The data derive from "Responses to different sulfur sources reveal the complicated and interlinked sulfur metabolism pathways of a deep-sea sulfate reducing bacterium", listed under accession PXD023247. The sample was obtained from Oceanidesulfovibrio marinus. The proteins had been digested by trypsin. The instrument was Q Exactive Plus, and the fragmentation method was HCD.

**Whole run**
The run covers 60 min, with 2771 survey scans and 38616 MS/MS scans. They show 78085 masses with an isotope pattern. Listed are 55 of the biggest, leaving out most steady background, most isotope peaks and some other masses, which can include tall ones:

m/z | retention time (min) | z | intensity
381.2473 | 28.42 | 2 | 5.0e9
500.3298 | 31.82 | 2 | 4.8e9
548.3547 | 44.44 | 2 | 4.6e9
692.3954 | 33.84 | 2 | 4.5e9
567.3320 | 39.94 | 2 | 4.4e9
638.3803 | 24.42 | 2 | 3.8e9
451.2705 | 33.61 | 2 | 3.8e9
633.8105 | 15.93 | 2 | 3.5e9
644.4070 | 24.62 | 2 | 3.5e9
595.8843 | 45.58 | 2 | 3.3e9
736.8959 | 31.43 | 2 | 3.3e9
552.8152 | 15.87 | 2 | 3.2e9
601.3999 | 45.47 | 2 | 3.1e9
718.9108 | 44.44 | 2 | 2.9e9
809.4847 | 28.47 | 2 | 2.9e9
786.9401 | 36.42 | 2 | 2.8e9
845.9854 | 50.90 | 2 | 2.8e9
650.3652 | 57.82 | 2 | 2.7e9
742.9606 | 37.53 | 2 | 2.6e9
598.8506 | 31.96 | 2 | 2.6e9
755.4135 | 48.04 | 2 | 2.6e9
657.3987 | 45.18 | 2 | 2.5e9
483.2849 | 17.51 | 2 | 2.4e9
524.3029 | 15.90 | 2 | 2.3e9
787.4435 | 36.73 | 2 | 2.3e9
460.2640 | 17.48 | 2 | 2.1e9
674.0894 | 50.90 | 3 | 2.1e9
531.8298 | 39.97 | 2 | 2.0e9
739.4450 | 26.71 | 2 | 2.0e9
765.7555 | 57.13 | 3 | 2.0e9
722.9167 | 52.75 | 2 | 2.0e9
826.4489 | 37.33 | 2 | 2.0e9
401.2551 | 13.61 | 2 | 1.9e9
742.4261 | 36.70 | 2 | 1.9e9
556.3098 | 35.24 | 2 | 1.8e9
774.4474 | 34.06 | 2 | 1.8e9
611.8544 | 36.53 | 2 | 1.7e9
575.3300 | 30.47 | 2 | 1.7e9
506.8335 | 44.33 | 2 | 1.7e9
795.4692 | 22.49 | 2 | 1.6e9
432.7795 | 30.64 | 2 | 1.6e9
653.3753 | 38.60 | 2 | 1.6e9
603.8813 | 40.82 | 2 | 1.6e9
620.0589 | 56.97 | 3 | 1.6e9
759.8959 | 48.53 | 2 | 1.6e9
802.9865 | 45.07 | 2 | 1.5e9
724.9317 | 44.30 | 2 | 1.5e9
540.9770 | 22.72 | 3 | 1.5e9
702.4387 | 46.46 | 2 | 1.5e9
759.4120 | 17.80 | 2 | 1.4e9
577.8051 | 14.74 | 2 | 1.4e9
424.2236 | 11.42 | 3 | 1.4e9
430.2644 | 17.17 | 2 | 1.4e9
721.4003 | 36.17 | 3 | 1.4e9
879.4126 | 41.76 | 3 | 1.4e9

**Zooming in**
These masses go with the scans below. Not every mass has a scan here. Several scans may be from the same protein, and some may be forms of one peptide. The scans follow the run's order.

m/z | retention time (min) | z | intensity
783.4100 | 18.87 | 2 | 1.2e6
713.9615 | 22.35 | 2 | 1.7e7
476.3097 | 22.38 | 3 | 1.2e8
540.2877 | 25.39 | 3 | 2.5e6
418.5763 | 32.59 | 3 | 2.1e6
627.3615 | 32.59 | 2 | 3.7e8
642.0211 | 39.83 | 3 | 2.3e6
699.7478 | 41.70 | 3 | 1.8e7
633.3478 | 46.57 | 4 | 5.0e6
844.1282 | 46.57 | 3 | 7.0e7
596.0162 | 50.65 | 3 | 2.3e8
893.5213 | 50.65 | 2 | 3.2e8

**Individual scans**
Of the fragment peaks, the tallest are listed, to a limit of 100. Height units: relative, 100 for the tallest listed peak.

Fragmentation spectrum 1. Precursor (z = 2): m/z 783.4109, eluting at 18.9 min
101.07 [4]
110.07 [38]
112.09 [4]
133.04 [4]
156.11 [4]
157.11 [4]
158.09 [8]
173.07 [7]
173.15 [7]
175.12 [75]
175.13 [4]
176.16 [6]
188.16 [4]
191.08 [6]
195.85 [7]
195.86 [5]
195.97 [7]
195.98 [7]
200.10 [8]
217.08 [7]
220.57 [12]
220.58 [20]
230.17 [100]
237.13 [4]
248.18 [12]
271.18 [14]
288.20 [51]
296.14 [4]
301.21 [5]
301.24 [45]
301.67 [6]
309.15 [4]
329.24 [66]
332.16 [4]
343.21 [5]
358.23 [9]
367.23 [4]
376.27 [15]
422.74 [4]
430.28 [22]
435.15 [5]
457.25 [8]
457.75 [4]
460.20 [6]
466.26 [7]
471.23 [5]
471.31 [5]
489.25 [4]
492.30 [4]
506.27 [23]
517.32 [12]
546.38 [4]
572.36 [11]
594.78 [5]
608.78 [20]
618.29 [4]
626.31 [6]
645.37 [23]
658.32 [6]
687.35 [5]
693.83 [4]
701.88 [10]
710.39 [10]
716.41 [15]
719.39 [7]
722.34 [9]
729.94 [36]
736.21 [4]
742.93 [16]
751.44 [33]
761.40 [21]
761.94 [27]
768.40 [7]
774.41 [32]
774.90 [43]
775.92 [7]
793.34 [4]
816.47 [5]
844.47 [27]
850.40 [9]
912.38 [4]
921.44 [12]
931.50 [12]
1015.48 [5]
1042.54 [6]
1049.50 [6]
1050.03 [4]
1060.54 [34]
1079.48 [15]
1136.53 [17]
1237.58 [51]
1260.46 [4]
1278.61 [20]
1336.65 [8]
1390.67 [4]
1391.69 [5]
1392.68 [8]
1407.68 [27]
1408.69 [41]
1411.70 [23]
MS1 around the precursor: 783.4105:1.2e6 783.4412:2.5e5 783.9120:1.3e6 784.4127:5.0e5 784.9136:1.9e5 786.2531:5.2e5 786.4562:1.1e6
Matched peaks: 175.12 y1 +R; 288.20 y2 +I; 506.27 y3 +W(+31.99); 722.34 y5 +SE; 850.40 y6 +Q; 921.44 y7 +A; 1049.50 y8 +Q; 1136.53 y9 +S; 1237.58 y10 +T; 329.24 b1 +(+229.16)-V; 430.28 b2 +T; 517.32 b3 +S; 645.37 b4 +Q; 716.41 b5 +A; 844.47 b6 +Q; 931.50 b7 +S; 1060.54 b8 +E; 1278.61 b9 +W(+31.99); 1391.69 b10 +I; 157.11 y1-H2O; 158.09 y1-NH3; 271.18 y2-NH3; 489.25 y3-NH3; 618.29 y4-NH3; 1042.54 b8-H2O; 301.24 a1; 816.47 a6; 774.41 precursor-H2O++; 200.10 int(QA); 217.08 int(SE); 332.16 int(W(+31.99)I); 435.15 int(SEW(+31.99)); 101.07 Q immonium; 112.09 R-NH3 immonium; 230.17 intact tag; 774.90 precursor-H2O++ M+1; 1392.68 b10 M+1
Proposed peptides:
#1 (+229.16)-VTSQAQSEW(+31.99)IR (confidence 90%)
Protein: Glycine/betaine ABC transporter substrate-binding protein (E8L03_12620, A0ABX6NI35)

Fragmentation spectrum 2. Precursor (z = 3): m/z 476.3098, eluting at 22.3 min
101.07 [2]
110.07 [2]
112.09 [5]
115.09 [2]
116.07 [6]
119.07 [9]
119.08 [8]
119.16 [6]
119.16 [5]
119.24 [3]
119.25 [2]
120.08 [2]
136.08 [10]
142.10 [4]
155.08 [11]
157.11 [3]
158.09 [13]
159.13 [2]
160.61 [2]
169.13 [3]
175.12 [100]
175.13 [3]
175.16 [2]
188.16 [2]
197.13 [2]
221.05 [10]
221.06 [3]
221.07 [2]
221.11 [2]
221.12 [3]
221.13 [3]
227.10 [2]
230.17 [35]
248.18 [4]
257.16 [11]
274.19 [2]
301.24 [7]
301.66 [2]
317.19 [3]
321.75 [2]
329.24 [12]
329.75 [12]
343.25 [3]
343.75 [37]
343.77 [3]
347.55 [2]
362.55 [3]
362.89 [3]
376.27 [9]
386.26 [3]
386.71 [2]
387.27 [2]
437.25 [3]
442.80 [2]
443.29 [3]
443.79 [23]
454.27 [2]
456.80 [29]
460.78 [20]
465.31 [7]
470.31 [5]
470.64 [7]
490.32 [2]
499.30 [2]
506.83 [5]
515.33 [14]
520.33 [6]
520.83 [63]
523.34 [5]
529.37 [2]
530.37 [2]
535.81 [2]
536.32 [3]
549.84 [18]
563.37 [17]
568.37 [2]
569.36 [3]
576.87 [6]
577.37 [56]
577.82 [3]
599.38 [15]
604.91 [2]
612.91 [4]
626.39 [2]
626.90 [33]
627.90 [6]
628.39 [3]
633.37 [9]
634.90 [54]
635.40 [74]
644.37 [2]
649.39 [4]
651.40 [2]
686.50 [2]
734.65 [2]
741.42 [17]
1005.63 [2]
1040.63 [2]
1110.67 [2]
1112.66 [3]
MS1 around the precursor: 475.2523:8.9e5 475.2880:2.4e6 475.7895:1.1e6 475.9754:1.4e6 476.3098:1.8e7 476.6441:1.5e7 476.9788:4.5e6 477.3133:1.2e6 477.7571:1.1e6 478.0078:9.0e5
Matched peaks: 175.12 y1 +R; 274.19 y2 +V; 387.27 y3 +I; 515.33 y4 +Q; 644.37 y5 +E; 741.42 y6 +P; 549.84 y7++ +K(+229.16); 329.24 b1 +(+229.16)-V; 686.50 b2 +K(+229.16); 343.75 b2++; 456.80 b4++ +PE; 520.83 b5++ +Q; 577.37 b6++ +I; 626.90 b7++ +V; 157.11 y1-H2O; 158.09 y1-NH3; 257.16 y2-NH3; 568.37 b6-H2O++; 301.24 a1; 470.31 precursor-H2O+++; 227.10 int(PE); 101.07 Q immonium; 112.09 R-NH3 immonium; 230.17 intact tag; 470.64 precursor-H2O+++ M+1
Proposed peptides:
#1 (+229.16)-VK(+229.16)PEQIVR (confidence 99%)
Protein: DNA-directed RNA polymerase subunit alpha (rpoA, A0A6P1ZEJ3)

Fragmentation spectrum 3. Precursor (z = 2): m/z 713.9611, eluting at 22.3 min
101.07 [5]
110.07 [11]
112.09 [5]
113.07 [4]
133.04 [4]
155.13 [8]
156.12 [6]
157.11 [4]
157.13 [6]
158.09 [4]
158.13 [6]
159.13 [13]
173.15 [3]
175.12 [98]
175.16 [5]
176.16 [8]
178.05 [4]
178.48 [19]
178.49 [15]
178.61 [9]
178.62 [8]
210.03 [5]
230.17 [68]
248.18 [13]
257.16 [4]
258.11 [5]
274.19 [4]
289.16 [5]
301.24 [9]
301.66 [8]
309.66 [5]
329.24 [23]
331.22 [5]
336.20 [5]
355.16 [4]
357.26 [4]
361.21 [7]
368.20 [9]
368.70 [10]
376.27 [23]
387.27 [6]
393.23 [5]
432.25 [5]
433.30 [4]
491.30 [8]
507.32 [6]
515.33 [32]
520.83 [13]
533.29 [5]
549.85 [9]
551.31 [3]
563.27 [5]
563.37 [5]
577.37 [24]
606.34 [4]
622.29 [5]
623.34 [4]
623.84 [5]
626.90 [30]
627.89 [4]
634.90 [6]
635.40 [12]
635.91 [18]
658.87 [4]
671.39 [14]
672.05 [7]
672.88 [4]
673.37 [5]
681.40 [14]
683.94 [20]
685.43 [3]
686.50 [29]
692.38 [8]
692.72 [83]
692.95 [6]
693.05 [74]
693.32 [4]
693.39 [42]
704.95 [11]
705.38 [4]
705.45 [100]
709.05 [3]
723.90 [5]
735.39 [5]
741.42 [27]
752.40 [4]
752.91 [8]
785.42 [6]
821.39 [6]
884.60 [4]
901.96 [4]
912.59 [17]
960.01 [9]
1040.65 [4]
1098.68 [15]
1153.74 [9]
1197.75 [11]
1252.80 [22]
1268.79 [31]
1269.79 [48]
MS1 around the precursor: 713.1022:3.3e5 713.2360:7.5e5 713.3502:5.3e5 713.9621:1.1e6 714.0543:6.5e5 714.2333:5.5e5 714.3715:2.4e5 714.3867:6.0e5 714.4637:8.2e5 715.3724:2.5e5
The same neutral mass as scan 2, in a different charge state and at about the same time. Recurring here: scan 2's b6++, b7++, y1, y2, y3, y4, y6 and y7++.
Matched peaks: 175.12 y1 +R; 274.19 y2 +V; 387.27 y3 +I; 515.33 y4 +Q; 741.42 y6 +PE; 1098.68 y7 +K(+229.16); 549.85 y7++; 329.24 b1 +(+229.16)-V; 686.50 b2 +K(+229.16); 912.59 b4 +PE; 1040.65 b5 +Q; 520.83 b5++; 1153.74 b6 +I; 577.37 b6++; 1252.80 b7 +V; 626.90 b7++; 157.11 y1-H2O; 158.09 y1-NH3; 257.16 y2-NH3; 301.24 a1; 884.60 a4; 704.95 precursor-H2O++; 705.45 precursor-NH3++; 355.16 int(PEQ); 101.07 Q immonium; 112.09 R-NH3 immonium; 230.17 intact tag
Proposed peptides:
#1 (+229.16)-VK(+229.16)PEQIVR (confidence 98%)
Protein: DNA-directed RNA polymerase subunit alpha (rpoA, A0A6P1ZEJ3)

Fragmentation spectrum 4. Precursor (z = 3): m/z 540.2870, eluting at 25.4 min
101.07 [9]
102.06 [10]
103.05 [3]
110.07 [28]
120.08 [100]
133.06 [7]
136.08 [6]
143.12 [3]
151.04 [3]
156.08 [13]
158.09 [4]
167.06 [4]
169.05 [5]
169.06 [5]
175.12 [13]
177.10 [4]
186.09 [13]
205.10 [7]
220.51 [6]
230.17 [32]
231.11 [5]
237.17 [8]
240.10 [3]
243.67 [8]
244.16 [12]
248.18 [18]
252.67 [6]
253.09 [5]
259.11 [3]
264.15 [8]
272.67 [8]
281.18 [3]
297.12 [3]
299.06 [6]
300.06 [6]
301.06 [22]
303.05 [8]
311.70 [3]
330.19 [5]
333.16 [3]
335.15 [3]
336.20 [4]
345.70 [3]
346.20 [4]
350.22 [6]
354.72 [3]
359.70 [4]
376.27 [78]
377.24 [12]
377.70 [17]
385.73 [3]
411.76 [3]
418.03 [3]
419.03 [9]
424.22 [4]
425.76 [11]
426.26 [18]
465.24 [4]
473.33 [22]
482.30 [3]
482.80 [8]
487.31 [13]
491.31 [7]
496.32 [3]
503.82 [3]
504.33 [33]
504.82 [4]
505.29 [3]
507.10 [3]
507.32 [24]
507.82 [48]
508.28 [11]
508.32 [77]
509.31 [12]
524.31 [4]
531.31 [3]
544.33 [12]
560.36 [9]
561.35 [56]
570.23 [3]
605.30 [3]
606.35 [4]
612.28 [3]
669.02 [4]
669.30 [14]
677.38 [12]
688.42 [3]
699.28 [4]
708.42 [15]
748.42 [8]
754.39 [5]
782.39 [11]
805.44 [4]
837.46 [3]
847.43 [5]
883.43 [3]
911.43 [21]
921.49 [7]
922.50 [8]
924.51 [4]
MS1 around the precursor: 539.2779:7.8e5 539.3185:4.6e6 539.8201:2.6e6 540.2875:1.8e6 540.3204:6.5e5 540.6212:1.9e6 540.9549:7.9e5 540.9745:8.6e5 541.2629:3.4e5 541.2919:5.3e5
Matched peaks: 376.27 y1 +K(+229.16); 504.33 y2 +Q; 252.67 y2++; 561.35 y3 +G; 281.18 y3++; 708.42 y4 +F; 354.72 y4++; 837.46 y5 +E; 350.22 b3 +VLH; 465.24 b4 +D; 612.28 b5 +M(+15.99); 669.30 b6 +G; 335.15 b6++; 782.39 b7 +L; 911.43 b8 +E; 487.31 y2-NH3; 244.16 y2-NH3++; 544.33 y3-NH3; 272.67 y3-NH3++; 346.20 y4-NH3++; 605.30 b6-CH4SO; 847.43 b8-CH4SO; 754.39 a7; 883.43 a8; 333.16 int(FGQ); 101.07 Q immonium; 102.06 E immonium; 110.07 H immonium; 120.08 F immonium; 230.17 intact tag
Proposed peptides:
#1 VLHDM(+15.99)GLEFGQK(+229.16) (confidence 99%)
Protein: DNA-directed RNA polymerase subunit alpha (rpoA, A0A6P1ZEJ3)

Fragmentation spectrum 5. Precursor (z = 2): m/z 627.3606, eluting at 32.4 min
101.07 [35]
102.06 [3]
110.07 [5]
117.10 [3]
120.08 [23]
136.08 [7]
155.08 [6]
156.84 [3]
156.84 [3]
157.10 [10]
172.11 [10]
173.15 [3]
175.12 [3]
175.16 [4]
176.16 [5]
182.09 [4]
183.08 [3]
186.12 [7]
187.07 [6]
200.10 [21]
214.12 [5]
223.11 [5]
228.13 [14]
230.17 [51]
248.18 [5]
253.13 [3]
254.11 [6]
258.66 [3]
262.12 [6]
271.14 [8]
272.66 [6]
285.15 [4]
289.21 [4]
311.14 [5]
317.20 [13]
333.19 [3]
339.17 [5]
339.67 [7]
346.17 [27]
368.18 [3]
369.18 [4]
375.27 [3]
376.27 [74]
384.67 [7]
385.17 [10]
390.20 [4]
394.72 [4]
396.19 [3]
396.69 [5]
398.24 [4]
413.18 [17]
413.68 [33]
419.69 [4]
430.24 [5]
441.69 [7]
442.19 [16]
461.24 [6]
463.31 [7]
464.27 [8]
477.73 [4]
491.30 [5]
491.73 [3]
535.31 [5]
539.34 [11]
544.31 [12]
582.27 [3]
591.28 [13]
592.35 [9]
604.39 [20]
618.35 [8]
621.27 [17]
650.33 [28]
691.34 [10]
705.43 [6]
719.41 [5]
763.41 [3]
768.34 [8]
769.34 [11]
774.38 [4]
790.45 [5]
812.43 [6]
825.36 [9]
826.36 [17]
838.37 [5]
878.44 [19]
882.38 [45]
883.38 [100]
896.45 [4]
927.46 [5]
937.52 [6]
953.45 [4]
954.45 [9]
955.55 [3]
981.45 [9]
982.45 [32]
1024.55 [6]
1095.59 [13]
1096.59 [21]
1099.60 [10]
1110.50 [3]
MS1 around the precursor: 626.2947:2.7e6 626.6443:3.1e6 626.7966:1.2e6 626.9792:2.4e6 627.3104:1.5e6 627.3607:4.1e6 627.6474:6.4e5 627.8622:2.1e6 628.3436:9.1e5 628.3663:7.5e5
Matched peaks: 376.27 y1 +K(+229.16); 491.30 y2 +D; 604.39 y3 +L; 719.41 y4 +D; 790.45 y5 +A; 937.52 y6 +F; 317.20 b1 +(+229.16)-S; 464.27 b2 +F; 535.31 b3 +A; 650.33 b4 +D; 763.41 b5 +L; 878.44 b6 +D; 289.21 a1; 618.35 precursor-H2O++; 120.08 F immonium; 230.17 intact tag
Proposed peptides:
#1 (+229.16)-SFADLDK(+229.16) (confidence 99%)
Protein: Glycine/betaine ABC transporter substrate-binding protein (E8L03_12620, A0ABX6NI35)

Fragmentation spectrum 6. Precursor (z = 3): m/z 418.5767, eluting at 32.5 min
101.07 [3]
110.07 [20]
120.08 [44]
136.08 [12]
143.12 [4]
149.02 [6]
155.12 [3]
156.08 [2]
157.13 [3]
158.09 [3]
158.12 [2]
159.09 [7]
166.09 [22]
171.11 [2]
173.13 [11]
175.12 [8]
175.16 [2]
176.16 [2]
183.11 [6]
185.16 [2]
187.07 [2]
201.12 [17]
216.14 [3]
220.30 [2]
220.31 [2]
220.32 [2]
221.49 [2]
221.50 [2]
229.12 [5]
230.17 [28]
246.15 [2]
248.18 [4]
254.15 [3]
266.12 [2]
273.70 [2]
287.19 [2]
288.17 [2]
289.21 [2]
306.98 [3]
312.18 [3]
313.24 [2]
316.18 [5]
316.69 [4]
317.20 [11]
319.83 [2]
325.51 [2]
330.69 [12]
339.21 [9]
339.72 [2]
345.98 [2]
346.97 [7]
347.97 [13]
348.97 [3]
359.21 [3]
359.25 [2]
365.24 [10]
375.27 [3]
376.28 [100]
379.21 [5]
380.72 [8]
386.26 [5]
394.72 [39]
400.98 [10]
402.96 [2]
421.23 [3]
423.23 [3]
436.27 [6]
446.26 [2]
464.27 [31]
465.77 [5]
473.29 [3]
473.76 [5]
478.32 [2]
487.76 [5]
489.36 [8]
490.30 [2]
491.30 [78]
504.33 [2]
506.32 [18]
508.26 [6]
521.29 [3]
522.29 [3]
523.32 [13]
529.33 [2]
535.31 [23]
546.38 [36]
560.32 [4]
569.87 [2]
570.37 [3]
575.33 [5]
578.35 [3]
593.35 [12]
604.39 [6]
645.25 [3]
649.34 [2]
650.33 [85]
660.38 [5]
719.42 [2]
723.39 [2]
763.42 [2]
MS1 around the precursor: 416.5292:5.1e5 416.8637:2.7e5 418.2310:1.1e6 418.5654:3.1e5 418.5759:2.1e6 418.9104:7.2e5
Same neutral mass as scan 5, at another charge and at about the same time. Recurring here: scan 5's b2, b3, b4, b5, y1, y2, y3 and y4.
Matched peaks: 376.28 y1 +K(+229.16); 491.30 y2 +D; 246.15 y2++; 604.39 y3 +L; 719.42 y4 +D; 317.20 b1 +(+229.16)-S; 464.27 b2 +F; 535.31 b3 +A; 650.33 b4 +D; 763.42 b5 +L; 359.25 y1-NH3; 473.29 y2-H2O; 446.26 b2-H2O; 289.21 a1; 436.27 a2; 187.07 int(AD); 201.12 int(DL-CO); 229.12 int(DL); 120.08 F immonium; 230.17 intact tag
Proposed peptides:
#1 (+229.16)-SFADLDK(+229.16) (confidence 99%)
Protein: Glycine/betaine ABC transporter substrate-binding protein (E8L03_12620, A0ABX6NI35)

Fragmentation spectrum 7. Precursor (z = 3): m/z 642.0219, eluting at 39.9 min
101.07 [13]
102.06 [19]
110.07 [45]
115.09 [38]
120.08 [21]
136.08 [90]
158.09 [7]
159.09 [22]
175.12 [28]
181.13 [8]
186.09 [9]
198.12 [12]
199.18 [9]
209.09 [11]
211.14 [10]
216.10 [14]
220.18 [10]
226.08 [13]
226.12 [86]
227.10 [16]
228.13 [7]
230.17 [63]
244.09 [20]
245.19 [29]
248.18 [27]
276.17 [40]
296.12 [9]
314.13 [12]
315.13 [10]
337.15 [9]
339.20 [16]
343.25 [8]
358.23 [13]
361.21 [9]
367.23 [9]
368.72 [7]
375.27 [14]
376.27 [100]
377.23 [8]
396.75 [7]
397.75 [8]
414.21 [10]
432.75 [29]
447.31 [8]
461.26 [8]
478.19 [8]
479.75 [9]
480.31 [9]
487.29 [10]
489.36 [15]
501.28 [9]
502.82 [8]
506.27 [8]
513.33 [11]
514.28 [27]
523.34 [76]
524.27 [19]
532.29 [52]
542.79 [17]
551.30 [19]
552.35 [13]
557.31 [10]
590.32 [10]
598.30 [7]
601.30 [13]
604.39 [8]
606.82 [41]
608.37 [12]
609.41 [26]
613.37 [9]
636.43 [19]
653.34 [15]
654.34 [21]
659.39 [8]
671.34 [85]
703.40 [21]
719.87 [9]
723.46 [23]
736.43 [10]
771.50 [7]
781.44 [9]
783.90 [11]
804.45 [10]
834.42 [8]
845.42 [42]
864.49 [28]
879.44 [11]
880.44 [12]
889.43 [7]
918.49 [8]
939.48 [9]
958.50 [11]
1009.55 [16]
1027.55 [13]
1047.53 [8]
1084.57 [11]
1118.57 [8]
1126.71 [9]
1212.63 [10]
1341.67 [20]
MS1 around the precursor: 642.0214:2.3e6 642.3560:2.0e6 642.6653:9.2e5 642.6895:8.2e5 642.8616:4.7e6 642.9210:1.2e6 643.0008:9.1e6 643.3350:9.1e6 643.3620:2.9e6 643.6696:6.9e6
Matched peaks: 376.27 y1 +K(+229.16); 523.34 y2 +F; 636.43 y3 +L; 723.46 y4 +S; 461.26 b3 +(+229.16)-SGS; 532.29 b4 +A; 845.42 b7 +PTD; 958.50 b8 +L; 514.28 b4-H2O; 216.10 int(GSA); 296.12 int(PTD-H2O); 314.13 int(PTD); 102.06 E immonium; 120.08 F immonium; 230.17 intact tag
Proposed peptides:
#1 (+229.16)-SGSAPTDLNESLFK(+229.16) (confidence 99%)
Protein: DNA-directed RNA polymerase subunit alpha (rpoA, A0A6P1ZEJ3)

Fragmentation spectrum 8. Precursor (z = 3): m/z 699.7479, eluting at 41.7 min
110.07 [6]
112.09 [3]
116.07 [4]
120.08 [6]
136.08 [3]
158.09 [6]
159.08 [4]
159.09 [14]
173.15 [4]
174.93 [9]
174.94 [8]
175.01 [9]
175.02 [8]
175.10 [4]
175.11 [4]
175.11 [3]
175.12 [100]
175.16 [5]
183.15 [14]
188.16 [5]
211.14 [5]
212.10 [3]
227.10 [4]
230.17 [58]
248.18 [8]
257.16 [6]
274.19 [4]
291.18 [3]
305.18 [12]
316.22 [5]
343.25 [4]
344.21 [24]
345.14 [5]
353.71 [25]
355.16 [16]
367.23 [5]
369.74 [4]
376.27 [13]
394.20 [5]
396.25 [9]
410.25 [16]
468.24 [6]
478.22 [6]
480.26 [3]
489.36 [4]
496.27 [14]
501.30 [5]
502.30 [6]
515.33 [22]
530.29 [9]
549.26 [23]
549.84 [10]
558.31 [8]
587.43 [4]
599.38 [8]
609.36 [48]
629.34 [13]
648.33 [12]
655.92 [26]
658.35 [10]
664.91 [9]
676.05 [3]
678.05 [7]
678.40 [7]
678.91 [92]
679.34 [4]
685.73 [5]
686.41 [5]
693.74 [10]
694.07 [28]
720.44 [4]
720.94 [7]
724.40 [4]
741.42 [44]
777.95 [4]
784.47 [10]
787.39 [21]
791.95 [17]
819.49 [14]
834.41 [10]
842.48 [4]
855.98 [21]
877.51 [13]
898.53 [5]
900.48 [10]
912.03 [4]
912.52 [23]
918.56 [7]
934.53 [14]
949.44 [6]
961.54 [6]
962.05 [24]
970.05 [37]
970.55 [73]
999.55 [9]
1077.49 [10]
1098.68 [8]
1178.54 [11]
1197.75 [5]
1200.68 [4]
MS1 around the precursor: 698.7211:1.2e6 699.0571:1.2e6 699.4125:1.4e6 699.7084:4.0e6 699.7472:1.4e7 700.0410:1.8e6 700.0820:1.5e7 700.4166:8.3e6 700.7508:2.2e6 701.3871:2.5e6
Against scan 3, the neutral mass is about 670.31 Da heavier. Shared peaks include that scan's y1, y2, y4, y6, y7 and y7++. Moved by the same mass, divided by the ion's charge: that scan's b1 to 999.55 (b6 here), b5++ to 855.98 (b10++ here), b6++ to 912.52 (b11++ here), b7++ to 962.05 (b12++ here).
Matched peaks: 175.12 y1 +R; 274.19 y2 +V; 515.33 y4 +QI; 741.42 y6 +PE; 1098.68 y7 +K(+229.16); 549.84 y7++; 1197.75 y8 +V; 599.38 y8++; 655.92 y9++ +L; 720.44 y10++ +E; 784.47 y11++ +Q; 877.51 y12++ +W; 344.21 b1 +(+229.16)-N; 530.29 b2 +W; 658.35 b3 +Q; 787.39 b4 +E; 900.48 b5 +L; 999.55 b6 +V; 678.91 b7++ +K(+229.16); 791.95 b9++ +PE; 855.98 b10++ +Q; 912.52 b11++ +I; 962.05 b12++ +V; 158.09 y1-NH3; 257.16 y2-NH3; 724.40 y6-NH3; 316.22 a1; 502.30 a2; 693.74 precursor-H2O+++; 694.07 precursor-NH3+++; 227.10 int(PE); 355.16 int(PEQ); 468.24 int(PEQI); 112.09 R-NH3 immonium; 159.09 W immonium; 230.17 intact tag; 720.94 y10++ M+1
Proposed peptides:
#1 (+229.16)-NWQELVK(+229.16)PEQIVR (confidence 99%)
Protein: DNA-directed RNA polymerase subunit alpha (rpoA, A0A6P1ZEJ3)

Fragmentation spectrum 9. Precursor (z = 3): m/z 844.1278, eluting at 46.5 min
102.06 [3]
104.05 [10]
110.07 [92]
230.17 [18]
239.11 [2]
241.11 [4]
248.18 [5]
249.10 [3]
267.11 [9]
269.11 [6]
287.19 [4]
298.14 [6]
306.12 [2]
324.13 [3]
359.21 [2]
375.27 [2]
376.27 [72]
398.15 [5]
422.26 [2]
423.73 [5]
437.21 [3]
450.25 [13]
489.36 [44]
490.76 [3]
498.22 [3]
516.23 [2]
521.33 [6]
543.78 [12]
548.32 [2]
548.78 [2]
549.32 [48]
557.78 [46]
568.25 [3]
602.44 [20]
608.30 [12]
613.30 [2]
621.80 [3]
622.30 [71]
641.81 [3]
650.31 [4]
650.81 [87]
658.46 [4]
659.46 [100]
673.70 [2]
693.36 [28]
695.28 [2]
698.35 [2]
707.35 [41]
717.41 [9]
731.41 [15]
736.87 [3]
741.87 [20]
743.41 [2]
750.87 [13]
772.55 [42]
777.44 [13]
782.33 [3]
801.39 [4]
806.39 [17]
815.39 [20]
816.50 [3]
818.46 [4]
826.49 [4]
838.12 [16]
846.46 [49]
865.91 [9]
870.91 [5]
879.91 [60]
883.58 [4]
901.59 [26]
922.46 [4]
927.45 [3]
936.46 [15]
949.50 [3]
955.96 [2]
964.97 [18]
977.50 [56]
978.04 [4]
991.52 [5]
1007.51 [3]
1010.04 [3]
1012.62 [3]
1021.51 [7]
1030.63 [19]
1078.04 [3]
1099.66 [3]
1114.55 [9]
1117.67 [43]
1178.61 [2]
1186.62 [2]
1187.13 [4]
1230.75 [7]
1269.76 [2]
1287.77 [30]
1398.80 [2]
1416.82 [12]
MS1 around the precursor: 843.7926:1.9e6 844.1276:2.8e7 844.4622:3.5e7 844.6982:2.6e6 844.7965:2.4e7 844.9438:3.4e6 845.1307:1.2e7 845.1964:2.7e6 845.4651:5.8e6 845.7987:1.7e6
Matched peaks: 376.27 y1 +K(+229.16); 489.36 y2 +I; 602.44 y3 +L; 659.46 y4 +G; 772.55 y5 +I; 901.59 y6 +E; 1030.63 y7 +E; 1117.67 y8 +S; 1230.75 y9 +L; 1287.77 y10 +G; 1416.82 y11 +E; 777.44 y12++ +H; 991.52 y16++; 287.19 b1 +(+229.16)-G; 450.25 b2 +Y; 549.32 b3 +V; 717.41 b5 +PA; 846.46 b6 +E; 977.50 b7 +M; 1114.55 b8 +H; 557.78 b8++; 622.30 b9++ +E; 650.81 b10++ +G; 707.35 b11++ +L; 750.87 b12++ +S; 815.39 b13++ +E; 879.91 b14++ +E; 936.46 b15++ +I; 964.97 b16++ +G; 1021.51 b17++ +L; 1078.04 b18++ +I; 883.58 y6-H2O; 1012.62 y7-H2O; 1099.66 y8-H2O; 1269.76 y10-H2O; 1398.80 y11-H2O; 548.78 b8-H2O++; 613.30 b9-H2O++; 641.81 b10-H2O++; 698.35 b11-H2O++; 741.87 b12-H2O++; 806.39 b13-H2O++; 870.91 b14-H2O++; 927.45 b15-H2O++; 955.96 b16-H2O++; 422.26 a2; 521.33 a3; 818.46 a6; 949.50 a7; 838.12 precursor-H2O+++; 239.11 int(HE-CO); 241.11 int(MH-CO); 249.10 int(HE-H2O); 267.11 int(HE); 269.11 int(MH); 298.14 int(PAE); 306.12 int(HEG-H2O); 324.13 int(HEG); 398.15 int(EMH); 437.21 int(HEGL); 695.28 int(PAEMHE); 102.06 E immonium; 104.05 M immonium; 110.07 H immonium; 230.17 intact tag
Proposed peptides:
#1 (+229.16)-GYVPAEMHEGLSEEIGLIK(+229.16) (confidence 99%)
Protein: DNA-directed RNA polymerase subunit alpha (rpoA, A0A6P1ZEJ3)

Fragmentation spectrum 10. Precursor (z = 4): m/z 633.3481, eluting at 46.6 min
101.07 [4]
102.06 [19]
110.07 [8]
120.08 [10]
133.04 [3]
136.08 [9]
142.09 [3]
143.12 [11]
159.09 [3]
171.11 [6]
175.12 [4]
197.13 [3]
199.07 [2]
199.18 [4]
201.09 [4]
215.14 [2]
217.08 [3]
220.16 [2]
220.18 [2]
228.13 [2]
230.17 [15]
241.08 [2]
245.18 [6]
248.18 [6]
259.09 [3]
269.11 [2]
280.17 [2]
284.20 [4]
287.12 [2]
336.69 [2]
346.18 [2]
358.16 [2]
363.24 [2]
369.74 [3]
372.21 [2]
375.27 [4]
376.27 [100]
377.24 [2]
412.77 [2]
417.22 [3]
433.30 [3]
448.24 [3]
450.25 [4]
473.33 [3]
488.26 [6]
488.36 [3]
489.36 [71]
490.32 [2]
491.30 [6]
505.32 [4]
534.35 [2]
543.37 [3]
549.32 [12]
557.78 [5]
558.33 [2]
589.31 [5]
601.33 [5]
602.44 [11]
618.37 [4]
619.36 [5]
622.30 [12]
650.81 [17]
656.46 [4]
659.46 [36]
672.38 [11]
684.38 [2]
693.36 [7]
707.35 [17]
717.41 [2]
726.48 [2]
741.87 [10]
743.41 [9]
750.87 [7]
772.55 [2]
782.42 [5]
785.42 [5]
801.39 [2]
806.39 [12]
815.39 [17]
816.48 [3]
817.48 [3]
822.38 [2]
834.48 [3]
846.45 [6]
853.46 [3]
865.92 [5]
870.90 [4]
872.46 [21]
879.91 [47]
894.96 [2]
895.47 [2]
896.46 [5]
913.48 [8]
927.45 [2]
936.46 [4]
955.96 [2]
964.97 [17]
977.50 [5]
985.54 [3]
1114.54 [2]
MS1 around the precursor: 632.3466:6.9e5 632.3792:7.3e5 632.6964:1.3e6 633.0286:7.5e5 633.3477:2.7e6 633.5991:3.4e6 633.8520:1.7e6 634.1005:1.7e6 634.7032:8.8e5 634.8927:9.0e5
The same neutral mass as scan 9, at another charge and at about the same time. Shared peaks include that scan's b14++, b15++, b16++, y1, y2, y3, y4 and y5.
Matched peaks: 376.27 y1 +K(+229.16); 489.36 y2 +I; 245.18 y2++; 602.44 y3 +L; 659.46 y4 +G; 772.55 y5 +I; 450.25 b2 +(+229.16)-GY; 549.32 b3 +V; 717.41 b5 +PA; 846.45 b6 +E; 977.50 b7 +M; 557.78 b8++ +H; 622.30 b9++ +E; 650.81 b10++ +G; 707.35 b11++ +L; 750.87 b12++ +S; 815.39 b13++ +E; 879.91 b14++ +E; 936.46 b15++ +I; 964.97 b16++ +G; 741.87 b12-H2O++; 806.39 b13-H2O++; 870.90 b14-H2O++; 927.45 b15-H2O++; 955.96 b16-H2O++; 143.12 int(GL-CO); 171.11 int(GL); 197.13 int(VP); 199.07 int(SE-H2O); 201.09 int(AE); 217.08 int(SE); 241.08 int(EE-H2O); 259.09 int(EE); 284.20 int(IGL); 102.06 E immonium; 110.07 H immonium; 136.08 Y immonium; 230.17 intact tag
Proposed peptides:
#1 (+229.16)-GYVPAEMHEGLSEEIGLIK(+229.16) (confidence 99%)
Protein: DNA-directed RNA polymerase subunit alpha (rpoA, A0A6P1ZEJ3)

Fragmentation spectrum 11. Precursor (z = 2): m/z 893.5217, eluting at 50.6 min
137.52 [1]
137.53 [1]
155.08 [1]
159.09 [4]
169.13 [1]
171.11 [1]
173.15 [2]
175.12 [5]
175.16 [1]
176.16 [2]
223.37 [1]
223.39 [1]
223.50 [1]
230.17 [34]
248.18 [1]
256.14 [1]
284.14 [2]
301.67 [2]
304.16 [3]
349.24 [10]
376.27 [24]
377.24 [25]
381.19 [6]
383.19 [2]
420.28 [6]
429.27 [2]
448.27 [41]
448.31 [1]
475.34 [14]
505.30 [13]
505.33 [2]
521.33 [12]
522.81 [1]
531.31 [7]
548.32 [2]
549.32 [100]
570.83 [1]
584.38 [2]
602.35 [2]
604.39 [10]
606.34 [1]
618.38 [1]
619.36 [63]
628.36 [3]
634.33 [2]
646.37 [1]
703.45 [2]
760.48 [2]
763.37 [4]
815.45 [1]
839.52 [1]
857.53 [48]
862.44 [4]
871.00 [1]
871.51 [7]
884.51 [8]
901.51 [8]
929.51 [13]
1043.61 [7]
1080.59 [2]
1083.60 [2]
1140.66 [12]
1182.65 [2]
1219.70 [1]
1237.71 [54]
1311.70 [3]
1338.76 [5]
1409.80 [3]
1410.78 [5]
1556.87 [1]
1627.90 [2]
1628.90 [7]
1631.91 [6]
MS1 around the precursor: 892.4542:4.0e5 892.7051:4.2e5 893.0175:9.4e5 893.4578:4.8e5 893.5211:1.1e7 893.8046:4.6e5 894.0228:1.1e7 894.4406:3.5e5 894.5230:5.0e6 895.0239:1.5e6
Matched peaks: 376.27 y1 +K(+229.16); 475.34 y2 +V; 604.39 y3 +E; 703.45 y4 +V; 760.48 y5 +G; 857.53 y6 +P; 429.27 y6++; 1043.61 y7 +W; 1140.66 y8 +P; 570.83 y8++; 1237.71 y9 +P; 619.36 y9++; 1338.76 y10 +T; 1409.80 y11 +A; 377.24 b1 +(+229.16)-F; 448.27 b2 +A; 549.32 b3 +T; 646.37 b4 +P; 929.51 b6 +PW; 1182.65 b9 +PGV; 1311.70 b10 +E; 839.52 y6-H2O; 1219.70 y9-H2O; 531.31 b3-H2O; 628.36 b4-H2O; 349.24 a1; 420.28 a2; 521.33 a3; 618.38 a4; 901.51 a6; 884.51 precursor-H2O++; 155.08 int(PG); 256.14 int(PW-CO); 284.14 int(PW); 381.19 int(PPW); 383.19 int(PGVE); 634.33 int(PPWPGV); 159.09 W immonium; 230.17 intact tag
Proposed peptides:
#1 (+229.16)-FATPPWPGVEVK(+229.16) (confidence 99%)
Protein: Glycine/betaine ABC transporter substrate-binding protein (E8L03_12620, A0ABX6NI35)

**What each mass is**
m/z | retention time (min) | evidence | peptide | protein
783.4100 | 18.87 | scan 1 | (+229.16)-VTSQAQSEW(+31.99)IR | Glycine/betaine ABC transporter substrate-binding protein (A0ABX6NI35)
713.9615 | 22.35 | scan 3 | (+229.16)-VK(+229.16)PEQIVR | rpoA
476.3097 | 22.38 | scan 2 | (+229.16)-VK(+229.16)PEQIVR | rpoA
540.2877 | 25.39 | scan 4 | VLHDM(+15.99)GLEFGQK(+229.16) | rpoA
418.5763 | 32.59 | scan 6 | (+229.16)-SFADLDK(+229.16) | Glycine/betaine ABC transporter substrate-binding protein (A0ABX6NI35)
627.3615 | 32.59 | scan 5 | (+229.16)-SFADLDK(+229.16) | Glycine/betaine ABC transporter substrate-binding protein (A0ABX6NI35)
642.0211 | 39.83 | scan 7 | (+229.16)-SGSAPTDLNESLFK(+229.16) | rpoA
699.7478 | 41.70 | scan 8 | (+229.16)-NWQELVK(+229.16)PEQIVR | rpoA
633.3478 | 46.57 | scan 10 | (+229.16)-GYVPAEMHEGLSEEIGLIK(+229.16) | rpoA
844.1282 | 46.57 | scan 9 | (+229.16)-GYVPAEMHEGLSEEIGLIK(+229.16) | rpoA
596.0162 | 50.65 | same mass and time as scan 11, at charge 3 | (+229.16)-FATPPWPGVEVK(+229.16) | Glycine/betaine ABC transporter substrate-binding protein (A0ABX6NI35)
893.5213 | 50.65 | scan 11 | (+229.16)-FATPPWPGVEVK(+229.16) | Glycine/betaine ABC transporter substrate-binding protein (A0ABX6NI35)

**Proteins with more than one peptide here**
- Scans 1, 5, 6 and 11: 3 peptides of Glycine/betaine ABC transporter substrate-binding protein (E8L03_12620, A0ABX6NI35). These scans cover residues 29-40, 125-131 and 249-259 of its 306 residues.
- Scans 2, 3, 4, 7, 8, 9 and 10: 5 peptides of DNA-directed RNA polymerase subunit alpha (rpoA, A0A6P1ZEJ3). These scans cover residues 14-26, 161-179, 252-265 and 316-327 of its 347 residues.